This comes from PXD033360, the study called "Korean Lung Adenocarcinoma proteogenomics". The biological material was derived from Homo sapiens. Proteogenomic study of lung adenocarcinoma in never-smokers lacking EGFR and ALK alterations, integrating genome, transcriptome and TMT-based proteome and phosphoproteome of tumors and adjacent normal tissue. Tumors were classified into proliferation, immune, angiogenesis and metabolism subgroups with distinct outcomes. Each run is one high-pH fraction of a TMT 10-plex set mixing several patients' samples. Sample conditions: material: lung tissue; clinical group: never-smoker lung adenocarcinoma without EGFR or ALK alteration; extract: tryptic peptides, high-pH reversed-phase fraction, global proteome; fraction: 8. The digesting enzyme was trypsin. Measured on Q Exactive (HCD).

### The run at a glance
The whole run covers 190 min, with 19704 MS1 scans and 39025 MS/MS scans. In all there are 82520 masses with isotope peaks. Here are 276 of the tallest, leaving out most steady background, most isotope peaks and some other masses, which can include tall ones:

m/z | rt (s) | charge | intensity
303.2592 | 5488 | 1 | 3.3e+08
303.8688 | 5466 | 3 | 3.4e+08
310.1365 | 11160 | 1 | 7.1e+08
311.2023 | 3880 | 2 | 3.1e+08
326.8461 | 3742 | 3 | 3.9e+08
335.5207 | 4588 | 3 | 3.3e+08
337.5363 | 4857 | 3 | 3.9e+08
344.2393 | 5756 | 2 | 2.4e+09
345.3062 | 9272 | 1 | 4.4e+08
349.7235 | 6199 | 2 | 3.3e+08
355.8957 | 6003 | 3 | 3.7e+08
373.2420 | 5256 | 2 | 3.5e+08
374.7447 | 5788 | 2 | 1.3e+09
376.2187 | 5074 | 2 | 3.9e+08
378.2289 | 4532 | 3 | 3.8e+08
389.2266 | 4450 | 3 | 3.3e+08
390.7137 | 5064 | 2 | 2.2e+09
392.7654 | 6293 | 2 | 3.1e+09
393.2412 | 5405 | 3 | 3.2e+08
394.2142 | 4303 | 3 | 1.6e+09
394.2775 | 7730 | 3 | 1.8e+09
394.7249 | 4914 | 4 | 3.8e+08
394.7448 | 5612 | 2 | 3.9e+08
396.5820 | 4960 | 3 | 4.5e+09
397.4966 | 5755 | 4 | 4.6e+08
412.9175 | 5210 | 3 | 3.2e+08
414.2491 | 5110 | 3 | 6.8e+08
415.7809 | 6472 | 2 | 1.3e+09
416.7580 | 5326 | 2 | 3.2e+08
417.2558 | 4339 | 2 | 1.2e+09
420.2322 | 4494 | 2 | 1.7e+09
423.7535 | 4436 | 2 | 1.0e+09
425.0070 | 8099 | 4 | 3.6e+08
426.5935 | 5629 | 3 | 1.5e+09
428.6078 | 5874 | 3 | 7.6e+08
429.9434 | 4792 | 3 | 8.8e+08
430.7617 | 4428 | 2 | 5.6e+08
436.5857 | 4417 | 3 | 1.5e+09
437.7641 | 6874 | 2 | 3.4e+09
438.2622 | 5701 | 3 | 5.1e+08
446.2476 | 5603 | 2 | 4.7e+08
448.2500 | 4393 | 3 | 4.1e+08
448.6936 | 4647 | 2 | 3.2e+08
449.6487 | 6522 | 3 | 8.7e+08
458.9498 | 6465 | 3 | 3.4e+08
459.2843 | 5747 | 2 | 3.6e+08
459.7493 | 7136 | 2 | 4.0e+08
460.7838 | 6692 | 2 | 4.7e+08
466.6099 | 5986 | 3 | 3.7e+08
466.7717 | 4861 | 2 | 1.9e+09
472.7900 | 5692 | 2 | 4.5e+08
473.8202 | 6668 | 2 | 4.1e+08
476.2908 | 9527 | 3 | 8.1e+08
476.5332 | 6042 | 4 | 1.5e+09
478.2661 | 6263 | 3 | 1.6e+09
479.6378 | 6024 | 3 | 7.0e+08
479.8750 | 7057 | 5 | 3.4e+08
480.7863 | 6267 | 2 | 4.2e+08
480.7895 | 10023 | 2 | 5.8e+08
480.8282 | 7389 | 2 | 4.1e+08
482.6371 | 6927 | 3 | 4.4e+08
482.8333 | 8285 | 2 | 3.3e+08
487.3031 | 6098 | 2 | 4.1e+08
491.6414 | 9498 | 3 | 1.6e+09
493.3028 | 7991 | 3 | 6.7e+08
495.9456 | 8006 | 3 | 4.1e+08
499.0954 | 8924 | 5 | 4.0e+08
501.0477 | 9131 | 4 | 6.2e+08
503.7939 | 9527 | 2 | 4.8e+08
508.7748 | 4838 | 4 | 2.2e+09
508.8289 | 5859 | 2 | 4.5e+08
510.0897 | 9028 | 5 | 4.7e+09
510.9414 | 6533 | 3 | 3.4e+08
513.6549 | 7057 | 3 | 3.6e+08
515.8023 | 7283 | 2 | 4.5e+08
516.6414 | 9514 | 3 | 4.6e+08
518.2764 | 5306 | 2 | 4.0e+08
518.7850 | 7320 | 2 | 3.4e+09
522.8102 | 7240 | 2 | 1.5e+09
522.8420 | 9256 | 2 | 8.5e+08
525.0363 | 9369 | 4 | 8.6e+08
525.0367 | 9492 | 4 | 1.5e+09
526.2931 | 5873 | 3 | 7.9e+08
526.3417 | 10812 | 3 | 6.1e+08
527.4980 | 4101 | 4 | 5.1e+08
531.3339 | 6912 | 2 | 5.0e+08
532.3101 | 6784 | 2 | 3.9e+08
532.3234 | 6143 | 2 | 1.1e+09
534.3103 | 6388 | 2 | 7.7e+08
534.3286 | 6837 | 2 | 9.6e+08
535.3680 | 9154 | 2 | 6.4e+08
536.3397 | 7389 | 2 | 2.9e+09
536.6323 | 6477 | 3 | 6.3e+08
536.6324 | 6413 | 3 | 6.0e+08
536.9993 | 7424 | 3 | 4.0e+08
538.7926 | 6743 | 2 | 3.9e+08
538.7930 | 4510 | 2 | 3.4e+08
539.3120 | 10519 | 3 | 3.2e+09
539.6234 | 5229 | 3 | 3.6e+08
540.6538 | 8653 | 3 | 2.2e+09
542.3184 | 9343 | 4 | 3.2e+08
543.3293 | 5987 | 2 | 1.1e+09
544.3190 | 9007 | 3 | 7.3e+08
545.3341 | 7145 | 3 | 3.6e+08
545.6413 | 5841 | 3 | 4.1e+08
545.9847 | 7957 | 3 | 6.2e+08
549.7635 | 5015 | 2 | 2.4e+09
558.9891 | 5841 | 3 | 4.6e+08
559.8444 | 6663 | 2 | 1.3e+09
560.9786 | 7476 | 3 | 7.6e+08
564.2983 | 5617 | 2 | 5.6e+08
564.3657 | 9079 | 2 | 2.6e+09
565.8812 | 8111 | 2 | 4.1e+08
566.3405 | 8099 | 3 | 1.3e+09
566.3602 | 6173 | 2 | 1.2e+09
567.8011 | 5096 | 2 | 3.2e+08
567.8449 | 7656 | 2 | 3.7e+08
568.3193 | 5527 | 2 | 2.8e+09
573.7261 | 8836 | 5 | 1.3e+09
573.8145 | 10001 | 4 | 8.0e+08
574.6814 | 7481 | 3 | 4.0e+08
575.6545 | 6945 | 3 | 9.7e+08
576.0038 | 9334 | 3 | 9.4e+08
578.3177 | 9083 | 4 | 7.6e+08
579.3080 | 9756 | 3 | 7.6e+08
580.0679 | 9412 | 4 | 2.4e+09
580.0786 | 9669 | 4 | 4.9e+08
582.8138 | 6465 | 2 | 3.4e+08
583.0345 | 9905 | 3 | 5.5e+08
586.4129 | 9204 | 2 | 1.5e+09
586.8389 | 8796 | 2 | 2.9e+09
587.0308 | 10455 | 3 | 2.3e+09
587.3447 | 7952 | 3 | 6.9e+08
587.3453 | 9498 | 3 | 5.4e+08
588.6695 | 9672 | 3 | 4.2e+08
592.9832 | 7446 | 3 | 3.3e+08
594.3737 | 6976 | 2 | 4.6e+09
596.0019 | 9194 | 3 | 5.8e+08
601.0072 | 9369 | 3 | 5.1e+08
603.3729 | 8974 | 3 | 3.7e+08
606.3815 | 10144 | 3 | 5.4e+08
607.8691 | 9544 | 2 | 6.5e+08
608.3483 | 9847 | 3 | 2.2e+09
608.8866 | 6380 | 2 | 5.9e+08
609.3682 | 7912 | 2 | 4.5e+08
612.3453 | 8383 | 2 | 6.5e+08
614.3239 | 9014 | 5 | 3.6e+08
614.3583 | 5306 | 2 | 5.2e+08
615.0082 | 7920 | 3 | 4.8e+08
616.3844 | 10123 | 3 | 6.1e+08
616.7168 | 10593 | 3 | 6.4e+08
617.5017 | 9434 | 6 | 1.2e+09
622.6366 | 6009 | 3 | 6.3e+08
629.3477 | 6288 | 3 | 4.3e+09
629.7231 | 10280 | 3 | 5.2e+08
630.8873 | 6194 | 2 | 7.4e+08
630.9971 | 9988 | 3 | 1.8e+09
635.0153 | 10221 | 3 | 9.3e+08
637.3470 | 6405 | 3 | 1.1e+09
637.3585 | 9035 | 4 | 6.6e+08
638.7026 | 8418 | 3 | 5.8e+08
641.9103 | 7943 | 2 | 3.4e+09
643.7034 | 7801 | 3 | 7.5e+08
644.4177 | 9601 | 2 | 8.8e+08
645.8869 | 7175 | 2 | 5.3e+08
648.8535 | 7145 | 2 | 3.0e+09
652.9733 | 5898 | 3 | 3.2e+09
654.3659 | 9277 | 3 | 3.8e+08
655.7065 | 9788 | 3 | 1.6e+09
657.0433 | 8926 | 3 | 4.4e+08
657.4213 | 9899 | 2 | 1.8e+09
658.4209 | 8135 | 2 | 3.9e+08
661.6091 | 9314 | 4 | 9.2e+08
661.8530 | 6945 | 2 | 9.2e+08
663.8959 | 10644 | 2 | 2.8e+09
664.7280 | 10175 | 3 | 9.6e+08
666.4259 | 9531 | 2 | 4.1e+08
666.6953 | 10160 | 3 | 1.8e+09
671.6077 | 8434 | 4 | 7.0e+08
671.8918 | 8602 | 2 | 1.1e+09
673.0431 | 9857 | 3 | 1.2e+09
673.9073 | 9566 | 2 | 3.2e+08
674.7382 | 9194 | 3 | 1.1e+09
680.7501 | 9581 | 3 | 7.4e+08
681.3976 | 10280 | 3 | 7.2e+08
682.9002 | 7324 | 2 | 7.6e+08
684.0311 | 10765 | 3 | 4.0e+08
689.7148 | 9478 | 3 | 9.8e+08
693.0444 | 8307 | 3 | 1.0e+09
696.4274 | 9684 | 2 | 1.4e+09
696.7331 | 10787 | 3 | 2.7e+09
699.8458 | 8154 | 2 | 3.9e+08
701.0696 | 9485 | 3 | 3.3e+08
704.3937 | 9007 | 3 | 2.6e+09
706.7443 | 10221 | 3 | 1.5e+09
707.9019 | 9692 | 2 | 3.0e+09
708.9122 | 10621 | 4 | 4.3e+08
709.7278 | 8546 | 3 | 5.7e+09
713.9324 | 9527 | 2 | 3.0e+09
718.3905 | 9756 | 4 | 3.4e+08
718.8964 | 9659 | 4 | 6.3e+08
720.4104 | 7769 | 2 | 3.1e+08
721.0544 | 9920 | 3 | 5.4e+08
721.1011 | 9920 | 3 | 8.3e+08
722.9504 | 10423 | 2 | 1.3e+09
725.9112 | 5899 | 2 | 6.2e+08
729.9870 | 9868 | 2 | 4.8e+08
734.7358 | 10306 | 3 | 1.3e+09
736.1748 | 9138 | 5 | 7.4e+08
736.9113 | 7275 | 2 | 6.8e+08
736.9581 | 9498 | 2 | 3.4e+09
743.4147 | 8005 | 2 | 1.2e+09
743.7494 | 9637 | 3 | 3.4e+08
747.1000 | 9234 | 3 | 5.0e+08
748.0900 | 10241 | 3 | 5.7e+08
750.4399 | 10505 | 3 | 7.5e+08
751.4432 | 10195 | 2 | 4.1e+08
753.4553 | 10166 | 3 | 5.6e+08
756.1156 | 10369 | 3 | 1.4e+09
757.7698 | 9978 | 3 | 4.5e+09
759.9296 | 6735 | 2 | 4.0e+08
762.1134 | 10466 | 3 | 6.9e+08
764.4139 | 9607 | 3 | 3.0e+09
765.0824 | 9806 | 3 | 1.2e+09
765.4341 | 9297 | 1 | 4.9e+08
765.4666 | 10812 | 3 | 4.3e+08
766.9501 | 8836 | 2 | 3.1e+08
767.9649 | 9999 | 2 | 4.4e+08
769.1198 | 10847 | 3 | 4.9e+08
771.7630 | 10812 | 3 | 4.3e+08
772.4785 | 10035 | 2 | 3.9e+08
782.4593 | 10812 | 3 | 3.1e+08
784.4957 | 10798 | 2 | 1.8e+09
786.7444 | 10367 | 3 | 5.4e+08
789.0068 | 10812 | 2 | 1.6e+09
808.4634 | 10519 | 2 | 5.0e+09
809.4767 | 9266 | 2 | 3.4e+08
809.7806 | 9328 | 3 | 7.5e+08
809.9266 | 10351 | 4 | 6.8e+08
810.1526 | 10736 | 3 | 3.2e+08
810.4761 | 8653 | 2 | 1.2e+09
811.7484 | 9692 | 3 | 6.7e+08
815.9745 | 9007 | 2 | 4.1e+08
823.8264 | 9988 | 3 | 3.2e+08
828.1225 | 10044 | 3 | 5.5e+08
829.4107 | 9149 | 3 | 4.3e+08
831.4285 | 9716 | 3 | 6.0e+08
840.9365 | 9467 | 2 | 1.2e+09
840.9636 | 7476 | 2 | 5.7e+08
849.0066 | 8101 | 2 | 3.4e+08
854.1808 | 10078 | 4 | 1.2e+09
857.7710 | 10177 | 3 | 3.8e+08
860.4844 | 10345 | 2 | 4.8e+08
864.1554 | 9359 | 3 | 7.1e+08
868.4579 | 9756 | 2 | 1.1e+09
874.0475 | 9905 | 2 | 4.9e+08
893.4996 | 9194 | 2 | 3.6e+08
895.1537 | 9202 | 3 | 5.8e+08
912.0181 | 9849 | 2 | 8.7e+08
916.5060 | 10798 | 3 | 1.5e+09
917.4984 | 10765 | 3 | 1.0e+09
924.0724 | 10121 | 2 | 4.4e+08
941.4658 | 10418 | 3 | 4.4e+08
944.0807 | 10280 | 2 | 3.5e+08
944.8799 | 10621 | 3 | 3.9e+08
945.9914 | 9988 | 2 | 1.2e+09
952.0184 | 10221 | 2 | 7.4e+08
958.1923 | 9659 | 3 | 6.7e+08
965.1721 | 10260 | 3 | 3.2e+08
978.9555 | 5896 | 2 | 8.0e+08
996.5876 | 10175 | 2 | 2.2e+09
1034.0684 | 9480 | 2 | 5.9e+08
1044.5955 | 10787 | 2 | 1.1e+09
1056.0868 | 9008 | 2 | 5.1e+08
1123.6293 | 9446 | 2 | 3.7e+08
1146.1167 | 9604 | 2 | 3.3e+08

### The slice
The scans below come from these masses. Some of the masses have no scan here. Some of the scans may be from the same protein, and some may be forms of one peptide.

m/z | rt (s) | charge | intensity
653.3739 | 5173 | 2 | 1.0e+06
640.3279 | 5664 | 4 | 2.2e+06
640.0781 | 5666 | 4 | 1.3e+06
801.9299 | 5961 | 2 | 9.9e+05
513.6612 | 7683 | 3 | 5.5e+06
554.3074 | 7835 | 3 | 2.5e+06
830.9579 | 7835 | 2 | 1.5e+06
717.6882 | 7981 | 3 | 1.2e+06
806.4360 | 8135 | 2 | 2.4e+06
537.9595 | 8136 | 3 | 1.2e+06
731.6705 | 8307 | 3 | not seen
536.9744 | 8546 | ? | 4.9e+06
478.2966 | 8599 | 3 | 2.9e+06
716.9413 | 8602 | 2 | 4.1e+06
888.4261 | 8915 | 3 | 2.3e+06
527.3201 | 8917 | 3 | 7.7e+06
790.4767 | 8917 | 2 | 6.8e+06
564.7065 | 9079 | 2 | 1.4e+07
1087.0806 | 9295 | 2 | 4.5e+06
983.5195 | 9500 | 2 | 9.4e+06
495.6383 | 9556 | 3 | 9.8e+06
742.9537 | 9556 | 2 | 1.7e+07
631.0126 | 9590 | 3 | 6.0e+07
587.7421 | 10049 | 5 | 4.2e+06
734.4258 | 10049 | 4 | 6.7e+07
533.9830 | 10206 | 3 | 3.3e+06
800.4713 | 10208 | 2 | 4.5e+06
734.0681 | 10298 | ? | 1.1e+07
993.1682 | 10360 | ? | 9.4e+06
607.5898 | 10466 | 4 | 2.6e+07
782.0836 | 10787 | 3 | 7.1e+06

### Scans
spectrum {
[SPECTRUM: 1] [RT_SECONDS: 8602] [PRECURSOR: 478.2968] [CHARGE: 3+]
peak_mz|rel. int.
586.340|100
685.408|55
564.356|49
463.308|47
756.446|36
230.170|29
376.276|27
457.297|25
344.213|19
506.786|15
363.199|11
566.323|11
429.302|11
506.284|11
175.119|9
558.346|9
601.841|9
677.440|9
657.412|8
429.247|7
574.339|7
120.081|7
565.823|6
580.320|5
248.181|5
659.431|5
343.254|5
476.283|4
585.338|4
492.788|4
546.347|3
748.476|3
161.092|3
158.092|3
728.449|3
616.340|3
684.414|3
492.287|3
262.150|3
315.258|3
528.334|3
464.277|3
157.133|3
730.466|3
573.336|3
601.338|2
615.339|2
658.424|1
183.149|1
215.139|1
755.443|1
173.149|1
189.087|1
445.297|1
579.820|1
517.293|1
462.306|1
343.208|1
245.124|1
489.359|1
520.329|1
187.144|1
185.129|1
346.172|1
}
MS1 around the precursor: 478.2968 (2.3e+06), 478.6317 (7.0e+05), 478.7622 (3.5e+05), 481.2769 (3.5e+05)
Call: [+229.1629]-NLQ[+0.9840]VALTSK[+229.1629]
Confidence: firm
From: Collagen alpha-3(VI) chain (COL6A3, P12111)
Peak labels: 376.276: y1, 463.308: y2, 564.356: y3, 677.440: y4, 748.476: y5, 344.213: b1, 457.297: b2, 586.340: b3, 685.408: b4, 756.446: b5, 445.297: y2-H2O, 546.347: y3-H2O, 659.431: y4-H2O, 730.466: y5-H2O, 429.302: a2, 558.346: a3, 657.412: a4, 728.449: a5, 157.133: int. AL-CO, 161.092: int. TS-CO, 185.129: int. AL, 187.144: int. LT-CO, 189.087: int. TS, 215.139: int. LT, 230.170: whole tag

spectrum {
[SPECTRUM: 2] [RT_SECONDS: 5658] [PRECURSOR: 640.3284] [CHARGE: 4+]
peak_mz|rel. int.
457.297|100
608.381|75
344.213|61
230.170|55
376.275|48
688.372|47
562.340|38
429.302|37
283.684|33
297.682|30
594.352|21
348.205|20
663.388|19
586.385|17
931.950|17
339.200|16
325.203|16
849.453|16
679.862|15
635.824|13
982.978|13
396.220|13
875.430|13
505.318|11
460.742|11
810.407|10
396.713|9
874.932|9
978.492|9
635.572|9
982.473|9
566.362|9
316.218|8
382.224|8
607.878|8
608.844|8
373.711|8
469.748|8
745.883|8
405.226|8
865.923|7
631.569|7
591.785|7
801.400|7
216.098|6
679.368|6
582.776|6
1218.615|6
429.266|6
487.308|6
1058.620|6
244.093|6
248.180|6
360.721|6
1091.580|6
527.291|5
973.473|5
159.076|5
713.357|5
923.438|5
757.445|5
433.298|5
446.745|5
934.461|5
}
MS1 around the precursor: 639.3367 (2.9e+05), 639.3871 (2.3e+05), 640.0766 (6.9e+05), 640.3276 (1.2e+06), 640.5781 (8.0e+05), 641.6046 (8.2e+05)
Call: [+229.1629]-NIHTNEEDQRIEGETGEK[+229.1629] picked at isotope +1
Confidence: firm
From: Glutamate-rich protein 5 (ERICH5, Q6P6B1)
Peak labels: 376.275: y1, 505.318: y2, 562.340: y3, 663.388: y4, 849.453: y6, 978.492: y7, 1091.580: y8, 688.372: y10(2+), 745.883: y11(2+), 810.407: y12(2+), 874.932: y13(2+), 931.950: y14(2+), 982.473: y15(2+), 344.213: b1, 457.297: b2, 594.352: b3, 297.682: b3(2+), 348.205: b4(2+), 405.226: b5(2+), 469.748: b6(2+), 591.785: b8(2+), 487.308: y2-H2O, 679.368: y10-H2O(2+), 679.862: y10-NH3(2+), 801.400: y12-H2O(2+), 865.923: y13-H2O(2+), 923.438: y14-NH3(2+), 973.473: y15-H2O(2+), 339.200: b4-H2O(2+), 396.220: b5-H2O(2+), 460.742: b6-H2O(2+), 582.776: b8-H2O(2+), 316.218: a1, 429.302: a2, 566.362: a3, 635.572: precursor-H2O(4+), 635.824: precursor-NH3(4+), 159.076: int. TG, 216.098: int. TN, 244.093: int. NE, 527.291: int. QRIE, 230.170: whole tag, 875.430: y13(2+) 13C, 982.978: y15(2+) 13C

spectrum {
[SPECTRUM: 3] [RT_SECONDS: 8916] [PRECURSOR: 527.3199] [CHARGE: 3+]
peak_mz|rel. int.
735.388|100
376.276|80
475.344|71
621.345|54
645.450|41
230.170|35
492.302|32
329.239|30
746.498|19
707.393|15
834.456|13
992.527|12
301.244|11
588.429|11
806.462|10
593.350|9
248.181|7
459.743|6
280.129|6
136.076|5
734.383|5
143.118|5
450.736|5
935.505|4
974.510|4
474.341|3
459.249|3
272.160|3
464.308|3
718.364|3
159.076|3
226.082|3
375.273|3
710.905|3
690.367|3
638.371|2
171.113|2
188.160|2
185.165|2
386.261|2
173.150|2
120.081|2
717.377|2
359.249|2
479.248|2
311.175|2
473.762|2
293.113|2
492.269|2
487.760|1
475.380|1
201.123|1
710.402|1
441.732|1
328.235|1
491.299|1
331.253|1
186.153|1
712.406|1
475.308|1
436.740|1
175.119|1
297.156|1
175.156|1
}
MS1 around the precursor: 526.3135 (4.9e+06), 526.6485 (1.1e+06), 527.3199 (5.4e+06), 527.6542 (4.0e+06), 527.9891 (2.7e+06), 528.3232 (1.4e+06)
Call: [+229.1629]-VYENVTGLVK[+229.1629]
Confidence: firm
From: Focal adhesion kinase 1 (PTK2, Q05397)
Peak labels: 376.276: y1, 475.344: y2, 588.429: y3, 645.450: y4, 746.498: y5, 329.239: b1, 492.302: b2, 621.345: b3, 735.388: b4, 834.456: b5, 935.505: b6, 992.527: b7, 359.249: y1-NH3, 717.377: b4-H2O, 718.364: b4-NH3, 974.510: b7-H2O, 301.244: a1, 464.308: a2, 593.350: a3, 707.393: a4, 806.462: a5, 143.118: int. GL-CO, 159.076: int. TG, 171.113: int. GL, 201.123: int. VT, 272.160: int. TGL, 293.113: int. YE, 136.076: Y immonium, 230.170: whole tag

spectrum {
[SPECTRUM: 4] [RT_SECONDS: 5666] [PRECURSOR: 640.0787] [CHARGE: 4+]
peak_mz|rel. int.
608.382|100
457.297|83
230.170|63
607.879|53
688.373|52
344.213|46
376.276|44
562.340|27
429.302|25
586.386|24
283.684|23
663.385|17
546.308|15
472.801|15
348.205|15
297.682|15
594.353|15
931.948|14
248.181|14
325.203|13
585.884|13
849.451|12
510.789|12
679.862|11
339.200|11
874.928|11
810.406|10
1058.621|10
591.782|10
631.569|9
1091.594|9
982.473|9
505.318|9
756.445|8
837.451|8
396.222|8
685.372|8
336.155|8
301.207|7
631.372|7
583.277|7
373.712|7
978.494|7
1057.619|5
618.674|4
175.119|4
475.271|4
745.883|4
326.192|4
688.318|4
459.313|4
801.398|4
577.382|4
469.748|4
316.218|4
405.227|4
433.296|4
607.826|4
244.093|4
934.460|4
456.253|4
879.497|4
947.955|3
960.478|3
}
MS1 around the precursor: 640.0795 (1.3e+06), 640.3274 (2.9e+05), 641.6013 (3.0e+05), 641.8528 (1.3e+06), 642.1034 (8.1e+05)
Call: [+229.1629]-NIHTNEEDQRIEGETGEK[+229.1629]
Confidence: firm
From: Glutamate-rich protein 5 (ERICH5, Q6P6B1)
Peak labels: 376.276: y1, 505.318: y2, 562.340: y3, 663.385: y4, 849.451: y6, 978.494: y7, 688.373: y10(2+), 745.883: y11(2+), 810.406: y12(2+), 874.928: y13(2+), 931.948: y14(2+), 982.473: y15(2+), 344.213: b1, 457.297: b2, 594.353: b3, 297.682: b3(2+), 348.205: b4(2+), 405.227: b5(2+), 469.748: b6(2+), 591.782: b8(2+), 947.955: b14(2+), 960.478: y7-H2O, 679.862: y10-NH3(2+), 801.398: y12-H2O(2+), 339.200: b4-H2O(2+), 396.222: b5-H2O(2+), 316.218: a1, 429.302: a2, 244.093: int. NE, 456.253: int. RIEG, 230.170: whole tag

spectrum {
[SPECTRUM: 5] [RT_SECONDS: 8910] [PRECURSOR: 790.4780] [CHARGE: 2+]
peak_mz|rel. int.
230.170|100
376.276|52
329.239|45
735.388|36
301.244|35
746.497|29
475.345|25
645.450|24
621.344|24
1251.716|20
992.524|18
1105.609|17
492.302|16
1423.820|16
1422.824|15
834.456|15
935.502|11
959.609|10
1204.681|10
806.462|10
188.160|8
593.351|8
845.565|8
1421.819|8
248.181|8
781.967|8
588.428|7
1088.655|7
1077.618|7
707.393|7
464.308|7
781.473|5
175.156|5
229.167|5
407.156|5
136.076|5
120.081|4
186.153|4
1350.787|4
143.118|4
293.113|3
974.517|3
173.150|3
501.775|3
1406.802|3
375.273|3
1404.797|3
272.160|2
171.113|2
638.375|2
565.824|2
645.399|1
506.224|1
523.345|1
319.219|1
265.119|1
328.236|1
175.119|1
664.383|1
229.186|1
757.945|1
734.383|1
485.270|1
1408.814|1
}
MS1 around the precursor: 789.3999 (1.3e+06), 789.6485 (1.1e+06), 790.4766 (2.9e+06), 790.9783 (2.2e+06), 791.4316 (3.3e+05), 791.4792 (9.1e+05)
Same neutral mass as scan 3, at another charge and at about the same time. Shared peaks include that scan's b5, b6, b7, y1, y2, y3, y4 and y5.
Call: [+229.1629]-VYENVTGLVK[+229.1629]
Confidence: firm
From: Focal adhesion kinase 1 (PTK2, Q05397)
Peak labels: 376.276: y1, 475.345: y2, 588.428: y3, 645.450: y4, 746.497: y5, 845.565: y6, 959.609: y7, 1088.655: y8, 1251.716: y9, 329.239: b1, 492.302: b2, 621.344: b3, 735.388: b4, 834.456: b5, 935.502: b6, 992.524: b7, 1105.609: b8, 1204.681: b9, 974.517: b7-H2O, 301.244: a1, 464.308: a2, 593.351: a3, 707.393: a4, 806.462: a5, 1077.618: a8, 781.473: precursor-H2O(2+), 781.967: precursor-NH3(2+), 143.118: int. GL-CO, 171.113: int. GL, 265.119: int. YE-CO, 272.160: int. TGL, 293.113: int. YE, 407.156: int. YEN, 506.224: int. YENV, 136.076: Y immonium, 230.170: whole tag

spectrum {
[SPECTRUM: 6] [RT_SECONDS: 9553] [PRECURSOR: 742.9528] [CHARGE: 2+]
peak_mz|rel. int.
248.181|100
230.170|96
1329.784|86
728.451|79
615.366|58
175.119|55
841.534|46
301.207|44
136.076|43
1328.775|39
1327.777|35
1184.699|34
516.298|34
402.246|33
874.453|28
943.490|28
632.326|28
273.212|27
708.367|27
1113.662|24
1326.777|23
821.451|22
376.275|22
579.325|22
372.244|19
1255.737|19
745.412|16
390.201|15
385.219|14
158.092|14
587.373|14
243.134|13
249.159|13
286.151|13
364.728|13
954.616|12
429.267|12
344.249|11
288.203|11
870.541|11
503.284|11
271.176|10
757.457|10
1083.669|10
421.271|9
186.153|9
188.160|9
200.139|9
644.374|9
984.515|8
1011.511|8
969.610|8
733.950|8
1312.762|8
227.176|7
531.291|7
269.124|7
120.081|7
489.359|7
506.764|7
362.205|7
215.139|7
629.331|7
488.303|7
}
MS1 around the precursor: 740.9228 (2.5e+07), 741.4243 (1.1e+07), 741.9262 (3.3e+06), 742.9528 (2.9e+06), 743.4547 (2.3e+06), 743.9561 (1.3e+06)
Call: [+229.1629]-AAGSVILLENLR
Confidence: firm
From: Phosphoglycerate kinase 1 (PGK1, P00558)
Peak labels: 175.119: y1, 288.203: y2, 402.246: y3, 531.291: y4, 644.374: y5, 757.457: y6, 870.541: y7, 969.610: y8, 1113.662: y10, 1184.699: y11, 301.207: b1, 372.244: b2, 429.267: b3, 516.298: b4, 615.366: b5, 728.451: b6, 841.534: b7, 954.616: b8, 1083.669: b9, 158.092: y1-NH3, 271.176: y2-NH3, 385.219: y3-NH3, 273.212: a1, 344.249: a2, 488.303: a4, 587.373: a5, 733.950: precursor-H2O(2+), 215.139: int. LE-CO, 227.176: int. IL, 243.134: int. LE, 230.170: whole tag

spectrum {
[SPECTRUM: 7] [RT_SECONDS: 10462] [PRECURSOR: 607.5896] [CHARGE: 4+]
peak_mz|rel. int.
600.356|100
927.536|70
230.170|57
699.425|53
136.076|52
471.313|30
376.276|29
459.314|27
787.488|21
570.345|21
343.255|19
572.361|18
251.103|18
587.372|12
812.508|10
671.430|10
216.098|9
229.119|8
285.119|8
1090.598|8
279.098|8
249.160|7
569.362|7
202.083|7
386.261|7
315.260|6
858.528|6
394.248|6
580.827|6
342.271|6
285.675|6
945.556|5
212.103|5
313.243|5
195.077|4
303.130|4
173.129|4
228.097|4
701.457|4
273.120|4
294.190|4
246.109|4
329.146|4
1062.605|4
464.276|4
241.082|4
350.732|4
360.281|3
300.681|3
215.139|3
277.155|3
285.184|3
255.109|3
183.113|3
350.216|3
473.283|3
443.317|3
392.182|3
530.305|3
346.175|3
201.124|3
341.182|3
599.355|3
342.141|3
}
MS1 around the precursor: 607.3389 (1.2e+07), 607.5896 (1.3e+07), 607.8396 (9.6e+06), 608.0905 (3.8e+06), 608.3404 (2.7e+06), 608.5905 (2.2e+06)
Call: [+229.1629]-LQEVLDYLTNSASLQM[+15.9949]K[+229.1629]
Confidence: good
From: NEDD8-activating enzyme E1 catalytic subunit (UBA3, Q8TBC4)
Peak labels: 376.276: y1, 343.255: b1, 471.313: b2, 600.356: b3, 699.425: b4, 812.508: b5, 927.536: b6, 1090.598: b7, 459.314: y2-CH4SO, 587.372: y3-CH4SO, 787.488: y5-CH4SO, 858.528: y6-CH4SO, 945.556: y7-CH4SO, 315.260: a1, 443.317: a2, 572.361: a3, 671.430: a4, 1062.605: a7, 173.129: int. SL-CO, 183.113: int. SL-H2O, 201.124: int. SL, 202.083: int. NS, 215.139: int. LT, 216.098: int. TN, 228.097: int. SAS-H2O, 229.119: int. EV, 246.109: int. SAS, 249.160: int. YL-CO, 251.103: int. DY-CO, 255.109: int. NSA-H2O, 273.120: int. NSA, 277.155: int. YL, 279.098: int. DY, 285.119: int. TNS-H2O, 303.130: int. TNS, 392.182: int. LDY, 136.076: Y immonium, 230.170: whole tag

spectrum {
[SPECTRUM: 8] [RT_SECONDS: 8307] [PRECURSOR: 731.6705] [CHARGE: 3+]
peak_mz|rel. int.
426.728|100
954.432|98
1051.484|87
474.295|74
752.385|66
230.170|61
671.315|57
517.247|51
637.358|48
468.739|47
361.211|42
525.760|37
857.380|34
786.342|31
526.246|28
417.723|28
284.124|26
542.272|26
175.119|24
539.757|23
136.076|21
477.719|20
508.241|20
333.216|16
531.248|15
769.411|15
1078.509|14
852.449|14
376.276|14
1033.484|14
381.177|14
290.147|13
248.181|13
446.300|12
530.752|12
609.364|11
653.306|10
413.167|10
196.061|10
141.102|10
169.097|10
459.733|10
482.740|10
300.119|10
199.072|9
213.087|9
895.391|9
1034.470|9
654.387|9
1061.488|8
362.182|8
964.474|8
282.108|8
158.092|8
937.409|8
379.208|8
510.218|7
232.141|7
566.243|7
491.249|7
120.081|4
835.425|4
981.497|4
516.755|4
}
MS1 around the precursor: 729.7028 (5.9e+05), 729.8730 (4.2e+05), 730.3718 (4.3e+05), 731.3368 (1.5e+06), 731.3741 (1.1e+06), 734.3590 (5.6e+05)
Call: [+229.1629]-MLYDM[+15.9949]ENPPADEYFGR
Confidence: good
From: Lipoma-preferred partner (LPP, Q93052)
Peak labels: 175.119: y1, 232.141: y2, 379.208: y3, 542.272: y4, 671.315: y5, 786.342: y6, 857.380: y7, 954.432: y8, 477.719: y8(2+), 1051.484: y9, 526.246: y9(2+), 361.211: b1, 474.295: b2, 637.358: b3, 752.385: b4, 158.092: y1-NH3, 362.182: y3-NH3, 653.306: y5-H2O, 937.409: y8-NH3, 835.425: b5-CH4SO, 1078.509: b7-CH4SO, 333.216: a1, 446.300: a2, 609.364: a3, 141.102: int. PA-CO, 169.097: int. PA, 284.124: int. PAD, 381.177: int. PPAD, 413.167: int. PADE, 510.218: int. PPADE, 120.081: F immonium, 136.076: Y immonium, 230.170: whole tag

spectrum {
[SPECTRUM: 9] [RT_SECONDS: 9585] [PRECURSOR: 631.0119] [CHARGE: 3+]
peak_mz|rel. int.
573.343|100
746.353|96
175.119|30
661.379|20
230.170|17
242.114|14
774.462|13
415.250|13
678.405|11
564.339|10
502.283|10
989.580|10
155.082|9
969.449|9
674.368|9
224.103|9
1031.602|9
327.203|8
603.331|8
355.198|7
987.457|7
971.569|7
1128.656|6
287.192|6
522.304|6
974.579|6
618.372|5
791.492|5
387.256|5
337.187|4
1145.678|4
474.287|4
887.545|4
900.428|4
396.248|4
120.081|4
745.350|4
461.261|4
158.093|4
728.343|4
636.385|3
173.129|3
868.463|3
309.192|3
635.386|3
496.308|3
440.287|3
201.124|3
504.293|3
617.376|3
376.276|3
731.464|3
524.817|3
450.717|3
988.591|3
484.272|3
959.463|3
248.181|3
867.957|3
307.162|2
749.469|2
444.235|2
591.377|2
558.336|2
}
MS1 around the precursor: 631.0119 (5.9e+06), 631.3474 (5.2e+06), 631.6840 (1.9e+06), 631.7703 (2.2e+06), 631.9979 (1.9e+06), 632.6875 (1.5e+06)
Call: [+229.1629]-GQSEDPGSLLSLFRR
Confidence: firm
From: Amino acid transporter heavy chain SLC3A2 (SLC3A2, P08195)
Peak labels: 175.119: y1, 591.377: y4, 678.405: y5, 791.492: y6, 396.248: y6(2+), 496.308: y8(2+), 524.817: y9(2+), 1145.678: y10, 573.343: y10(2+), 287.192: b1, 415.250: b2, 502.283: b3, 746.353: b5, 900.428: b7, 987.457: b8, 158.093: y1-NH3, 461.261: y3-NH3, 661.379: y5-NH3, 774.462: y6-NH3, 887.545: y7-NH3, 974.579: y8-NH3, 1031.602: y9-NH3, 1128.656: y10-NH3, 564.339: y10-H2O(2+), 484.272: b3-H2O, 728.343: b5-H2O, 969.449: b8-H2O, 387.256: a2, 474.287: a3, 959.463: a8, 155.082: int. PG, 173.129: int. SL-CO, 201.124: int. SL, 224.103: int. PGS-H2O, 242.114: int. PGS, 355.198: int. PGSL, 504.293: int. SLFR, 120.081: F immonium, 230.170: whole tag

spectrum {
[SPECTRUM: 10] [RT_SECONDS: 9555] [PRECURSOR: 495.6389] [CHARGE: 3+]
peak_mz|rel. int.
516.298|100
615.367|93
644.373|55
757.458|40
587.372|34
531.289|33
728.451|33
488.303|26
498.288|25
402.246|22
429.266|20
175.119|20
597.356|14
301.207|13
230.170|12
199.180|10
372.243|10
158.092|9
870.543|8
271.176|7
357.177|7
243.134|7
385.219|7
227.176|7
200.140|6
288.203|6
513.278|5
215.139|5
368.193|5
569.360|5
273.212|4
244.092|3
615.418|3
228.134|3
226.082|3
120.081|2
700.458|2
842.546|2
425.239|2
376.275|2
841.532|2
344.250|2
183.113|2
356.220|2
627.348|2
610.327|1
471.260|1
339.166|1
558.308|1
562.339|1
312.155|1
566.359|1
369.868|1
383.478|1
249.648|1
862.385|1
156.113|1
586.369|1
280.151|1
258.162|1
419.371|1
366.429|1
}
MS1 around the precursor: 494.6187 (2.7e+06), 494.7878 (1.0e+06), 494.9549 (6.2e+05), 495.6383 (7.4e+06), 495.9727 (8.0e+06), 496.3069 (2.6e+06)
The same neutral mass as scan 6, at another charge and at about the same time. Shared peaks include scan 6's b7, y1, y2, y3, y4, y5, y6 and y7.
Call: [+229.1629]-AAGSVILLENLR
Confidence: firm
From: Phosphoglycerate kinase 1 (PGK1, P00558)
Peak labels: 175.119: y1, 288.203: y2, 402.246: y3, 531.289: y4, 644.373: y5, 757.458: y6, 870.543: y7, 301.207: b1, 372.243: b2, 429.266: b3, 516.298: b4, 615.367: b5, 728.451: b6, 841.532: b7, 158.092: y1-NH3, 271.176: y2-NH3, 385.219: y3-NH3, 513.278: y4-H2O, 627.348: y5-NH3, 498.288: b4-H2O, 597.356: b5-H2O, 273.212: a1, 344.250: a2, 488.303: a4, 587.372: a5, 700.458: a6, 199.180: int. IL-CO, 200.140: int. NL-CO, 215.139: int. LE-CO, 226.082: int. EN-H2O, 227.176: int. IL, 228.134: int. NL, 243.134: int. LE, 244.092: int. EN, 339.166: int. LEN-H2O, 356.220: int. LLE, 357.177: int. LEN, 230.170: whole tag

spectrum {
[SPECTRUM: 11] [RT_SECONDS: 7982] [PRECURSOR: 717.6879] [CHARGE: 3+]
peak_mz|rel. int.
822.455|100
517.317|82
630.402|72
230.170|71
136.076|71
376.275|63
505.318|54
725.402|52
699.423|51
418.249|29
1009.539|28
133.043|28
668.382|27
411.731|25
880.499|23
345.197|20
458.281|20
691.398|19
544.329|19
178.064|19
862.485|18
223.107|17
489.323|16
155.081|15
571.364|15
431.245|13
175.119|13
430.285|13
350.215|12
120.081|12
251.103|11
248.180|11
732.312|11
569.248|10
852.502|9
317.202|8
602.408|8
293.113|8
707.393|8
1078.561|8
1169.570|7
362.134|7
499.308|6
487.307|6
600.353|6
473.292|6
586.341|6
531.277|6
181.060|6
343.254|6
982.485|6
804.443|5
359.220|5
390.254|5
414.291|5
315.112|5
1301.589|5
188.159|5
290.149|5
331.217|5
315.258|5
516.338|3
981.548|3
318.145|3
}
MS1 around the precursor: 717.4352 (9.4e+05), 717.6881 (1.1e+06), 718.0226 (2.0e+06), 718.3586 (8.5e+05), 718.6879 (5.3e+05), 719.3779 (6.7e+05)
Call: [+229.1629]-STVISYEC[+57.0215]C[+57.0215]PGYEK[+229.1629]
Confidence: firm
From: Transforming growth factor-beta-induced protein ig-h3 (TGFBI, Q15582)
Peak labels: 376.275: y1, 505.318: y2, 668.382: y3, 725.402: y4, 822.455: y5, 411.731: y5(2+), 982.485: y6, 317.202: b1, 418.249: b2, 517.317: b3, 630.402: b4, 880.499: b6, 1009.539: b7, 1169.570: b8, 487.307: y2-H2O, 707.393: y4-H2O, 804.443: y5-H2O, 499.308: b3-H2O, 699.423: b5-H2O, 862.485: b6-H2O, 390.254: a2, 489.323: a3, 602.408: a4, 852.502: a6, 981.548: a7, 155.081: int. PG, 223.107: int. SY-CO, 251.103: int. SY, 293.113: int. YE, 315.112: int. C[+57.0215]PG, 318.145: int. PGY, 133.043: C(cam) immonium, 136.076: Y immonium, 230.170: whole tag

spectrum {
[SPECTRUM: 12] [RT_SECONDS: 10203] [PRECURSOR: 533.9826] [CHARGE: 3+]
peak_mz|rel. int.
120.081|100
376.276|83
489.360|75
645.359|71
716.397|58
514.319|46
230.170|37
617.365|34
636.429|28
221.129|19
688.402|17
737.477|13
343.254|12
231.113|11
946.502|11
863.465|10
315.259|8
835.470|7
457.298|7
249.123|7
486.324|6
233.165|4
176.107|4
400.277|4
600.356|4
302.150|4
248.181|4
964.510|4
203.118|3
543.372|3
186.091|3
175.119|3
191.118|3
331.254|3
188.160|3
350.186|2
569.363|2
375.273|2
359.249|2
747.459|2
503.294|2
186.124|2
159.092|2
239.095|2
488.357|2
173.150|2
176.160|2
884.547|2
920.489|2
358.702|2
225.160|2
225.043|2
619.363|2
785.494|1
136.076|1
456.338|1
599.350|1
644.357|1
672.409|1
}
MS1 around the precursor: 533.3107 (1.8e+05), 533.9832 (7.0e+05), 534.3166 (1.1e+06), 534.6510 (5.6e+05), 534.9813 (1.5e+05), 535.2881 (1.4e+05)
Call: [+229.1629]-IGGGMAFTFLK[+229.1629]
Confidence: firm
From: Phosphoglycerate kinase 1 (PGK1, P00558)
Peak labels: 376.276: y1, 489.360: y2, 636.429: y3, 737.477: y4, 884.547: y5, 343.254: b1, 400.277: b2, 457.298: b3, 514.319: b4, 645.359: b5, 716.397: b6, 863.465: b7, 964.510: b8, 359.249: y1-NH3, 946.502: b8-H2O, 315.259: a1, 486.324: a4, 617.365: a5, 688.402: a6, 835.470: a7, 221.129: int. FT-CO, 231.113: int. FT-H2O, 249.123: int. FT, 120.081: F immonium, 230.170: whole tag

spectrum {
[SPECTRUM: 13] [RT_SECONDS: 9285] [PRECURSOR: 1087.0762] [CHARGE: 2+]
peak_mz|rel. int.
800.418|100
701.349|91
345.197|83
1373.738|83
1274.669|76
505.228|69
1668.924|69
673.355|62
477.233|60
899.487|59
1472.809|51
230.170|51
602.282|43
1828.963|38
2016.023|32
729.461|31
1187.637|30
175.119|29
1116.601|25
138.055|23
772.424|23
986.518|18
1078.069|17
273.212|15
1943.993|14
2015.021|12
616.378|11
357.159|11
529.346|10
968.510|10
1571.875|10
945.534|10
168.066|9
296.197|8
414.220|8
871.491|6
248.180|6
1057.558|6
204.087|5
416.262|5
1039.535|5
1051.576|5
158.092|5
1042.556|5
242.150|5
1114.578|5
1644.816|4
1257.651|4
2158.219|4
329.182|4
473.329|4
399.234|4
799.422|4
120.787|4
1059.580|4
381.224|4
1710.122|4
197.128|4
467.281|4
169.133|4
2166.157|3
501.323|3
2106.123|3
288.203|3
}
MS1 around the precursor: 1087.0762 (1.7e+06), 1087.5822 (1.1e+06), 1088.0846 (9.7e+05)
Call: [+229.1629]-DC[+57.0215]PVVVSAGNSELSLQLR
Confidence: firm
From: Sorting nexin-17 (SNX17, Q15036)
Peak labels: 175.119: y1, 288.203: y2, 416.262: y3, 529.346: y4, 616.378: y5, 729.461: y6, 945.534: y8, 1059.580: y9, 1116.601: y10, 1187.637: y11, 1274.669: y12, 1373.738: y13, 1472.809: y14, 1571.875: y15, 1668.924: y16, 1828.963: y17, 345.197: b1, 505.228: b2, 602.282: b3, 701.349: b4, 800.418: b5, 899.487: b6, 986.518: b7, 1057.558: b8, 1114.578: b9, 1644.816: b14, 158.092: y1-NH3, 399.234: y3-NH3, 1042.556: y9-NH3, 1257.651: y12-NH3, 968.510: b7-H2O, 1039.535: b8-H2O, 477.233: a2, 673.355: a4, 772.424: a5, 871.491: a6, 1078.069: precursor-H2O(2+), 169.133: int. PV-CO, 197.128: int. PV, 242.150: int. LQ, 296.197: int. PVV, 329.182: int. SLQ, 357.159: int. C[+57.0215]PV, 230.170: whole tag

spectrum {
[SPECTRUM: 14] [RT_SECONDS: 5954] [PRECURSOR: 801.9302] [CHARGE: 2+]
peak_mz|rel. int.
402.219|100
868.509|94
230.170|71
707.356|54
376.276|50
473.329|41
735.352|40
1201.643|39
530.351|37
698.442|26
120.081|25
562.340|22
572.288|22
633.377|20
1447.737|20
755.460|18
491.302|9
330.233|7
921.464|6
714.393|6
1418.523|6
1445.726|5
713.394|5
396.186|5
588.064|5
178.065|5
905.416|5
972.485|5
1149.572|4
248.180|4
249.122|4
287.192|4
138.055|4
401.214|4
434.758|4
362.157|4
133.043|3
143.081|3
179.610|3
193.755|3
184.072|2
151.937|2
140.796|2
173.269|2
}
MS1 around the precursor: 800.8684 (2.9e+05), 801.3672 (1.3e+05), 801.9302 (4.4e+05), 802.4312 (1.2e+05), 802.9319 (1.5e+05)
Call: [+229.1629]-GDP[+15.9949]GYP[+15.9949]GPAGPK[+229.1629]
Confidence: fair
From: Collagen alpha-3(VI) chain (COL6A3, P12111), if the peptide is right
Peak labels: 376.276: y1, 473.329: y2, 530.351: y3, 698.442: y5, 755.460: y6, 868.509: y7, 434.758: y7(2+), 1201.643: y10, 287.192: b1, 402.219: b2, 572.288: b4, 735.352: b5, 905.416: b7, 707.356: a5, 396.186: int. P[+15.9949]GPAG, 230.170: whole tag

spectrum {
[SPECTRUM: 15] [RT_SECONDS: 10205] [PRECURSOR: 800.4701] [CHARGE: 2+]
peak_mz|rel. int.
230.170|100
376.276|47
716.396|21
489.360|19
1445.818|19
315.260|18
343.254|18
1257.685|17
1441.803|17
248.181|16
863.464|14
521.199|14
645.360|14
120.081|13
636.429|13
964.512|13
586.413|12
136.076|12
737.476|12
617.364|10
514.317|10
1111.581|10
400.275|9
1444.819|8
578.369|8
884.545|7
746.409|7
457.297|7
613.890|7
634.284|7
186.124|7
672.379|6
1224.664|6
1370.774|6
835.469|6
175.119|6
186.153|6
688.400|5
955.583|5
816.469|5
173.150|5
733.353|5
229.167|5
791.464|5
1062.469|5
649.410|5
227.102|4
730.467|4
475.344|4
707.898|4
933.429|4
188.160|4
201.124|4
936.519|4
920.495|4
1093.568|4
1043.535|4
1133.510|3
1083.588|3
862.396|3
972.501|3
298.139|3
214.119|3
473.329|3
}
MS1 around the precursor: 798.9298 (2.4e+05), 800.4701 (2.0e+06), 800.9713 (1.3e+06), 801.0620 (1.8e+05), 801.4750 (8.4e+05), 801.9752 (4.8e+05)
The same neutral mass as scan 12, at another charge and at about the same time. Shared peaks include scan 12's b6, b7, b8, y1, y2, y3, y4 and y5.
Call: [+229.1629]-IGGGMAFTFLK[+229.1629]
Confidence: firm
From: Phosphoglycerate kinase 1 (PGK1, P00558)
Peak labels: 376.276: y1, 489.360: y2, 636.429: y3, 737.476: y4, 884.545: y5, 955.583: y6, 1257.685: y10, 343.254: b1, 400.275: b2, 457.297: b3, 514.317: b4, 645.360: b5, 716.396: b6, 863.464: b7, 964.512: b8, 1111.581: b9, 1224.664: b10, 1093.568: b9-H2O, 315.260: a1, 617.364: a5, 688.400: a6, 835.469: a7, 936.519: a8, 1083.588: a9, 791.464: precursor-H2O(2+), 120.081: F immonium, 230.170: whole tag

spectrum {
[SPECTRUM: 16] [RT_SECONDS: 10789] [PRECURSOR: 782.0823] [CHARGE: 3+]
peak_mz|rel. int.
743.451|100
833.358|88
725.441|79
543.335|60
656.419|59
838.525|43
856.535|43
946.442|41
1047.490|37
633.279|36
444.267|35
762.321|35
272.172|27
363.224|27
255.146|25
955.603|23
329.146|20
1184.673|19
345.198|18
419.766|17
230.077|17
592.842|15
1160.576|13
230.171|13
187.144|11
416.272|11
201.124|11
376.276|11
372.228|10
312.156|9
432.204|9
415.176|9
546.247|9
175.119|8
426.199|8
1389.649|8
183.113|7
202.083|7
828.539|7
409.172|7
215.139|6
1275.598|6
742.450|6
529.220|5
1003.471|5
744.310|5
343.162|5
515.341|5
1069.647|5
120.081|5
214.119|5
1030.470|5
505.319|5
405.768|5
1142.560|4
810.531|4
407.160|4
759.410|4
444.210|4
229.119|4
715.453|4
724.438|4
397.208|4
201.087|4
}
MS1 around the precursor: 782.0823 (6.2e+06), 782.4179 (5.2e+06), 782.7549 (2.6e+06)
Call: [+229.1629]-DVVLSIVNDLTIAESNC[+57.0215]PR
Confidence: firm
From: Collagen alpha-3(VI) chain (COL6A3, P12111)
Peak labels: 175.119: y1, 272.172: y2, 432.204: y3, 546.247: y4, 633.279: y5, 762.321: y6, 833.358: y7, 946.442: y8, 1047.490: y9, 1160.576: y10, 1275.598: y11, 1389.649: y12, 345.198: b1, 444.267: b2, 543.335: b3, 656.419: b4, 743.451: b5, 856.535: b6, 955.603: b7, 1069.647: b8, 1184.673: b9, 255.146: y2-NH3, 415.176: y3-NH3, 529.220: y4-NH3, 744.310: y6-H2O, 1030.470: y9-NH3, 1142.560: y10-H2O, 725.441: b5-H2O, 838.525: b6-H2O, 416.272: a2, 515.341: a3, 715.453: a5, 828.539: a6, 183.113: int. LS-H2O, 187.144: int. LT-CO, 201.087: int. AE, 201.124: int. LS, 202.083: int. SN, 214.119: int. VN, 215.139: int. LT, 229.119: int. DL, 230.077: int. ND, 329.146: int. VND, 343.162: int. NDL, 444.210: int. NDLT, 230.171: whole tag

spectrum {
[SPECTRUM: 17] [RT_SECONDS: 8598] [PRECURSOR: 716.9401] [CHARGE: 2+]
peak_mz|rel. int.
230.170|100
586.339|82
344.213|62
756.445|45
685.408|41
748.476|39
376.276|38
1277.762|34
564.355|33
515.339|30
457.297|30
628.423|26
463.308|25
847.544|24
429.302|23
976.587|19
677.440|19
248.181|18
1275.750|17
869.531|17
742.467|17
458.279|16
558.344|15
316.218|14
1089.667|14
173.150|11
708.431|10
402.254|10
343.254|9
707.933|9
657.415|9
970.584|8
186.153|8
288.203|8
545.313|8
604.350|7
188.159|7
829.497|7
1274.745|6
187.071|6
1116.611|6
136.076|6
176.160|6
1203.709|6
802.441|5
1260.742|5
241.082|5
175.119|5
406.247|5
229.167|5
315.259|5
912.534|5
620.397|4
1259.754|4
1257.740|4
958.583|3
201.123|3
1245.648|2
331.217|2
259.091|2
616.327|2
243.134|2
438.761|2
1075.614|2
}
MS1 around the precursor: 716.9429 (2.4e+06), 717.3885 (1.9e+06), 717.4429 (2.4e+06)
Same neutral mass as scan 1, at another charge and at about the same time. Shared peaks include scan 1's b3, b4, b5, y1, y2, y3, y4 and y5.
Call: [+229.1629]-NLQ[+0.9840]VALTSK[+229.1629]
Confidence: firm
From: Collagen alpha-3(VI) chain (COL6A3, P12111)
Peak labels: 376.276: y1, 463.308: y2, 564.355: y3, 677.440: y4, 748.476: y5, 847.544: y6, 976.587: y7, 1089.667: y8, 344.213: b1, 457.297: b2, 586.339: b3, 685.408: b4, 756.445: b5, 869.531: b6, 970.584: b7, 958.583: y7-H2O, 316.218: a1, 429.302: a2, 558.344: a3, 657.415: a4, 707.933: precursor-H2O(2+), 708.431: precursor-NH3(2+), 243.134: int. LQ[+0.9840], 230.170: whole tag

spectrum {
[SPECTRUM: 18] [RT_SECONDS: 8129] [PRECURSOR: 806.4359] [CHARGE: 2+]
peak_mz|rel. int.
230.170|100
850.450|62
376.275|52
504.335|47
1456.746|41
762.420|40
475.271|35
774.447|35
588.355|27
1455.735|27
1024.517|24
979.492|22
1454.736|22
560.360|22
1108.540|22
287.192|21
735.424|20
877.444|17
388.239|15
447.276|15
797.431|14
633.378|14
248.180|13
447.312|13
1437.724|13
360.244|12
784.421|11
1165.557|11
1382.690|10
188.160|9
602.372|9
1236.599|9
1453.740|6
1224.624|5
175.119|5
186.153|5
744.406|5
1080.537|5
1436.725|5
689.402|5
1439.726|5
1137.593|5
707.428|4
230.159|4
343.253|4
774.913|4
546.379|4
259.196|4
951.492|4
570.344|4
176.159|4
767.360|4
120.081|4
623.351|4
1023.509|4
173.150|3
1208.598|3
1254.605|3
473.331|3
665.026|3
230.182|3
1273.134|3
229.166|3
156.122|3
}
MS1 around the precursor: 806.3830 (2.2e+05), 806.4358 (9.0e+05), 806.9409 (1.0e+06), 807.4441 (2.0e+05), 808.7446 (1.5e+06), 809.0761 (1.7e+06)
Call: [+229.1629]-GTSLFDEEGAK[+229.1629]
Confidence: firm
From: Phosphoglycerate kinase 1 (PGK1, P00558)
Peak labels: 376.275: y1, 447.312: y2, 504.335: y3, 633.378: y4, 762.420: y5, 877.444: y6, 1024.517: y7, 1137.593: y8, 1224.624: y9, 287.192: b1, 388.239: b2, 475.271: b3, 588.355: b4, 735.424: b5, 850.450: b6, 979.492: b7, 1108.540: b8, 1165.557: b9, 1236.599: b10, 744.406: y5-H2O, 570.344: b4-H2O, 259.196: a1, 360.244: a2, 447.276: a3, 560.360: a4, 707.428: a5, 951.492: a7, 1080.537: a8, 1208.598: a10, 797.431: precursor-H2O(2+), 120.081: F immonium, 230.170: whole tag

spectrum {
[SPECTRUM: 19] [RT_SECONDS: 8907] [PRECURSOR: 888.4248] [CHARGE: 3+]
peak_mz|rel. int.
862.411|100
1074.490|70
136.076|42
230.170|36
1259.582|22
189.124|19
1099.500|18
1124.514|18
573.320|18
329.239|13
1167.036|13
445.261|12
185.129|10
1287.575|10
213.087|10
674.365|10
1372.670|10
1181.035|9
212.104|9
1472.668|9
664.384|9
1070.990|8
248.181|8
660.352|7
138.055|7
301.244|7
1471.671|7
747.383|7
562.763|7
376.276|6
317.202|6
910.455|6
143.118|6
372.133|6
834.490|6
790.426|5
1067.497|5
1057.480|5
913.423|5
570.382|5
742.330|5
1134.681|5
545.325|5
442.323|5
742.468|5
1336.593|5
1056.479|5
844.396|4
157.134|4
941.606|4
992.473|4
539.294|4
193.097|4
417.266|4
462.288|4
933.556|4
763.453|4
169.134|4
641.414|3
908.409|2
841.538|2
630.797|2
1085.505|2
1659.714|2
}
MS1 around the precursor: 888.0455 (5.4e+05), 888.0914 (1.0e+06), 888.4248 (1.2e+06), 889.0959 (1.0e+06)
Call: not identified

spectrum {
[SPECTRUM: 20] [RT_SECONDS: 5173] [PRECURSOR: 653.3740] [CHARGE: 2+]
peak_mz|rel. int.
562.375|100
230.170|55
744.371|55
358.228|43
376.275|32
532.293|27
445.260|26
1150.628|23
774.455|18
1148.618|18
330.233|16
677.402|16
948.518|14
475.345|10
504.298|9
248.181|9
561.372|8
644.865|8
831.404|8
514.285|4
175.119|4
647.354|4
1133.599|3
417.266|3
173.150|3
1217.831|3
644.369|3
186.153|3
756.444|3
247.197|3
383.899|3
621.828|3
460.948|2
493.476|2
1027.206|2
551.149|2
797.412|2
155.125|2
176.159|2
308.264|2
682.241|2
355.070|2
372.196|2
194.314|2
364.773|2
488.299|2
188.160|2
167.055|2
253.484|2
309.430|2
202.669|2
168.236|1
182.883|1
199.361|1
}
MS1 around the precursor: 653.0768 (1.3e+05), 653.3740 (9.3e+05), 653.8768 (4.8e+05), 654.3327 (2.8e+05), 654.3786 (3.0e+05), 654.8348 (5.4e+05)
Call: [+229.1629]-QSSPDSVK[+229.1629]
Confidence: firm
From: Collagen alpha-3(VI) chain (COL6A3, P12111)
Peak labels: 376.275: y1, 475.345: y2, 562.375: y3, 677.402: y4, 774.455: y5, 948.518: y7, 358.228: b1, 445.260: b2, 532.293: b3, 744.371: b5, 831.404: b6, 756.444: y5-H2O, 514.285: b3-H2O, 330.233: a1, 417.266: a2, 504.298: a3, 644.369: precursor-H2O(2+), 644.865: precursor-NH3(2+), 230.170: whole tag

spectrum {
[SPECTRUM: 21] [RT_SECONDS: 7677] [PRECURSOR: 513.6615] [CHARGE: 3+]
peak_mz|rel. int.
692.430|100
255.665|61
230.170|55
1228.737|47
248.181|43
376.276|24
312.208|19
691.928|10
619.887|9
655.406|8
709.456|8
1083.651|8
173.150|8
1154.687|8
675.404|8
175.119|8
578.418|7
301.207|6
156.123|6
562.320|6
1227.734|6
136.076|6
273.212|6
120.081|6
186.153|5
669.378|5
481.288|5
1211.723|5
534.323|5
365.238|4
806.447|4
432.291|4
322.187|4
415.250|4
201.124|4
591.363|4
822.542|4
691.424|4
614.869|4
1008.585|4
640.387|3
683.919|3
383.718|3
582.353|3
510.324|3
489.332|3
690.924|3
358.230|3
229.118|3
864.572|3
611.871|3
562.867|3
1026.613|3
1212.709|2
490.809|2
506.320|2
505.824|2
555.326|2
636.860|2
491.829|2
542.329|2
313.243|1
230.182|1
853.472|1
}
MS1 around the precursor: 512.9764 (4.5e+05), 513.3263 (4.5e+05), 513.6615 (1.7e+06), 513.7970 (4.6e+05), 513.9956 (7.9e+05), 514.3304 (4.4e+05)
Call: [+229.1629]-AGGFLMK[+229.1629]K[+229.1629]
Confidence: good
From: Phosphoglycerate kinase 1 (PGK1, P00558)
Peak labels: 376.276: y1, 864.572: y3, 489.332: y4(2+), 562.867: y5(2+), 619.887: y7(2+), 301.207: b1, 358.230: b2, 415.250: b3, 562.320: b4, 675.404: b5, 806.447: b6, 582.353: b7(2+), 273.212: a1, 534.323: a4, 120.081: F immonium, 230.170: whole tag

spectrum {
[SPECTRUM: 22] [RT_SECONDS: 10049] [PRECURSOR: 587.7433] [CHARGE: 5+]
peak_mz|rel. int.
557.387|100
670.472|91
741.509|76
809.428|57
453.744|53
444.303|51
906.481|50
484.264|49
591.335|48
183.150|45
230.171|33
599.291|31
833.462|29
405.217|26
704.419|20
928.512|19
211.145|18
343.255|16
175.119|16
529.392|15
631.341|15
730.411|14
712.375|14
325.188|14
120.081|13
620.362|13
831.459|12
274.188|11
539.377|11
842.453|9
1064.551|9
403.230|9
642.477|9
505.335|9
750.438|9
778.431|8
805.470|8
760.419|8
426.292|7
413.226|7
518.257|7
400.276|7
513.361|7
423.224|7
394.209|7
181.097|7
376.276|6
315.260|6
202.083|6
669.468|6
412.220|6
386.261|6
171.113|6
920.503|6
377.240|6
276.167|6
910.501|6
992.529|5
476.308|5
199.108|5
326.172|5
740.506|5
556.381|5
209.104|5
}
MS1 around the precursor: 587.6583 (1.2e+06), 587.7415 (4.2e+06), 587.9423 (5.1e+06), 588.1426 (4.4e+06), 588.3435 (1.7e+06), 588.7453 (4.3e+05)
Call: [+229.1629]-LTLLAPLNSVFK[+229.1629]DGTPPIDAHTR
Confidence: firm
From: Transforming growth factor-beta-induced protein ig-h3 (TGFBI, Q15582)
Peak labels: 175.119: y1, 276.167: y2, 413.226: y3, 484.264: y4, 599.291: y5, 712.375: y6, 809.428: y7, 405.217: y7(2+), 906.481: y8, 453.744: y8(2+), 1064.551: y10, 842.453: y13(2+), 992.529: y16(2+), 343.255: b1, 444.303: b2, 557.387: b3, 670.472: b4, 741.509: b5, 426.292: b2-H2O, 539.377: b3-H2O, 315.260: a1, 529.392: a3, 642.477: a4, 171.113: int. TP-CO, 181.097: int. TP-H2O, 183.150: int. PL-CO, 199.108: int. TP, 202.083: int. NS, 209.104: int. AH, 211.145: int. PL, 325.188: int. PLN, 326.172: int. PID, 412.220: int. PLNS, 423.224: int. PPID, 505.335: int. FK[+229.1629], 620.362: int. FK[+229.1629]D, 120.081: F immonium, 230.171: whole tag

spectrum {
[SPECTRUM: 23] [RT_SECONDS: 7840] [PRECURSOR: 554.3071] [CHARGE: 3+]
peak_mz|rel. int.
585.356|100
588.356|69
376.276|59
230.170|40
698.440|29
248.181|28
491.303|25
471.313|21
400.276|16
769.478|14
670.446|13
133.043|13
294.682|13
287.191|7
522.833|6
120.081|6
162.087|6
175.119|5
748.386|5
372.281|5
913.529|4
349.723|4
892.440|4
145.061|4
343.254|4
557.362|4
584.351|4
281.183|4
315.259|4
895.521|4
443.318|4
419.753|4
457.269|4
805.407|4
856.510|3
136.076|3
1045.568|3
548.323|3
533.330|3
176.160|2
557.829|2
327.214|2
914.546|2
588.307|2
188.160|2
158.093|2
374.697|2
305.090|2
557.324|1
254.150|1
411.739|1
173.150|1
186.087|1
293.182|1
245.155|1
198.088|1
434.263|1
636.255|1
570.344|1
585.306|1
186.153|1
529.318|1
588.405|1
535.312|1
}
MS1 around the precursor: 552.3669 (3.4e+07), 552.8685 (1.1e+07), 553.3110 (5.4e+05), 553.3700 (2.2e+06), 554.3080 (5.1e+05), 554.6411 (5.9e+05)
Call: [+229.1629]-GLANLASGC[+57.0215]PDK[+229.1629]
Confidence: firm
From: Maestro heat-like repeat-containing protein family member 1 (MROH1, Q8NDA8)
Peak labels: 376.276: y1, 491.303: y2, 588.356: y3, 294.682: y3(2+), 748.386: y4, 374.697: y4(2+), 805.407: y5, 892.440: y6, 287.191: b1, 400.276: b2, 471.313: b3, 585.356: b4, 698.440: b5, 769.478: b6, 856.510: b7, 913.529: b8, 570.344: y3-H2O, 895.521: b8-H2O, 372.281: a2, 443.318: a3, 557.362: a4, 670.446: a5, 145.061: int. SG, 158.093: int. AN-CO, 186.087: int. AN, 305.090: int. SGC[+57.0215], 133.043: C(cam) immonium, 230.170: whole tag

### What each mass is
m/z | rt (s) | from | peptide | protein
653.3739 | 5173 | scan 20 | [+229.1629]-QSSPDSVK[+229.1629] | COL6A3
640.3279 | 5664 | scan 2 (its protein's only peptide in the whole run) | [+229.1629]-NIHTNEEDQRIEGETGEK[+229.1629] picked at isotope +1 | ERICH5 (rests on one peptide)
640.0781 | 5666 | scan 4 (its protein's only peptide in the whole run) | [+229.1629]-NIHTNEEDQRIEGETGEK[+229.1629] | ERICH5 (rests on one peptide)
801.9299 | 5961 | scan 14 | [+229.1629]-GDP[+15.9949]GYP[+15.9949]GPAGPK[+229.1629] (uncertain) | COL6A3, if the peptide is right
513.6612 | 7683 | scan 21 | [+229.1629]-AGGFLMK[+229.1629]K[+229.1629] | PGK1
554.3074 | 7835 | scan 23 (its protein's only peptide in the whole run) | [+229.1629]-GLANLASGC[+57.0215]PDK[+229.1629] | MROH1 (rests on one peptide)
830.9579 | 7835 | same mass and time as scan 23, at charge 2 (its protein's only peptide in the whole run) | [+229.1629]-GLANLASGC[+57.0215]PDK[+229.1629] | MROH1 (rests on one peptide)
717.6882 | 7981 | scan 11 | [+229.1629]-STVISYEC[+57.0215]C[+57.0215]PGYEK[+229.1629] | TGFBI
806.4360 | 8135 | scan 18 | [+229.1629]-GTSLFDEEGAK[+229.1629] | PGK1
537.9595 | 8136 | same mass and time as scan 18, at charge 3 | [+229.1629]-GTSLFDEEGAK[+229.1629] | PGK1
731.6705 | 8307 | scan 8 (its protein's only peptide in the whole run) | [+229.1629]-MLYDM[+15.9949]ENPPADEYFGR | LPP (rests on one peptide)
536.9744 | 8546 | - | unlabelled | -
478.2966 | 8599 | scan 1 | [+229.1629]-NLQ[+0.9840]VALTSK[+229.1629] | COL6A3
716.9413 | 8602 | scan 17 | [+229.1629]-NLQ[+0.9840]VALTSK[+229.1629] | COL6A3
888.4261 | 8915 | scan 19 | unlabelled | -
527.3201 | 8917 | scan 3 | [+229.1629]-VYENVTGLVK[+229.1629] | PTK2
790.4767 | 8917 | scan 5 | [+229.1629]-VYENVTGLVK[+229.1629] | PTK2
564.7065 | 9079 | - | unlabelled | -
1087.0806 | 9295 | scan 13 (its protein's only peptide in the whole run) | [+229.1629]-DC[+57.0215]PVVVSAGNSELSLQLR | SNX17 (rests on one peptide)
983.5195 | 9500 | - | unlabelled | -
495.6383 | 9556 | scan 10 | [+229.1629]-AAGSVILLENLR | PGK1
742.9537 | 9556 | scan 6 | [+229.1629]-AAGSVILLENLR | PGK1
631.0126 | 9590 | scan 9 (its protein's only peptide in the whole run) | [+229.1629]-GQSEDPGSLLSLFRR | SLC3A2 (rests on one peptide)
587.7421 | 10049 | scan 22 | [+229.1629]-LTLLAPLNSVFK[+229.1629]DGTPPIDAHTR | TGFBI
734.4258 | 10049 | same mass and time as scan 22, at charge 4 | [+229.1629]-LTLLAPLNSVFK[+229.1629]DGTPPIDAHTR | TGFBI
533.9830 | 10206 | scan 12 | [+229.1629]-IGGGMAFTFLK[+229.1629] | PGK1
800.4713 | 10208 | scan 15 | [+229.1629]-IGGGMAFTFLK[+229.1629] | PGK1
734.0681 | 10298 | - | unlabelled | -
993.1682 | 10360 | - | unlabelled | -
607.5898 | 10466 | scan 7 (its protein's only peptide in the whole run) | [+229.1629]-LQEVLDYLTNSASLQM[+15.9949]K[+229.1629] | UBA3 (rests on one peptide)
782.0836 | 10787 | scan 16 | [+229.1629]-DVVLSIVNDLTIAESNC[+57.0215]PR | COL6A3

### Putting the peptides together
- Scans 1, 16, 17 and 20: 3 peptides of Collagen alpha-3(VI) chain (COL6A3, P12111). These scans cover residues 1939-1946, 2423-2441 and 2475-2483 of its 3177 residues. Scan 14 may belong here too.
- Scans 6, 10, 12, 15, 18 and 21: 4 peptides of Phosphoglycerate kinase 1 (PGK1, P00558). These scans cover residues 112-123, 185-192, 236-246 and 254-264 of its 417 residues.
- Scans 11 and 22: 2 peptides of Transforming growth factor-beta-induced protein ig-h3 (TGFBI, Q15582). These scans cover residues 77-90 and 410-432 of its 683 residues.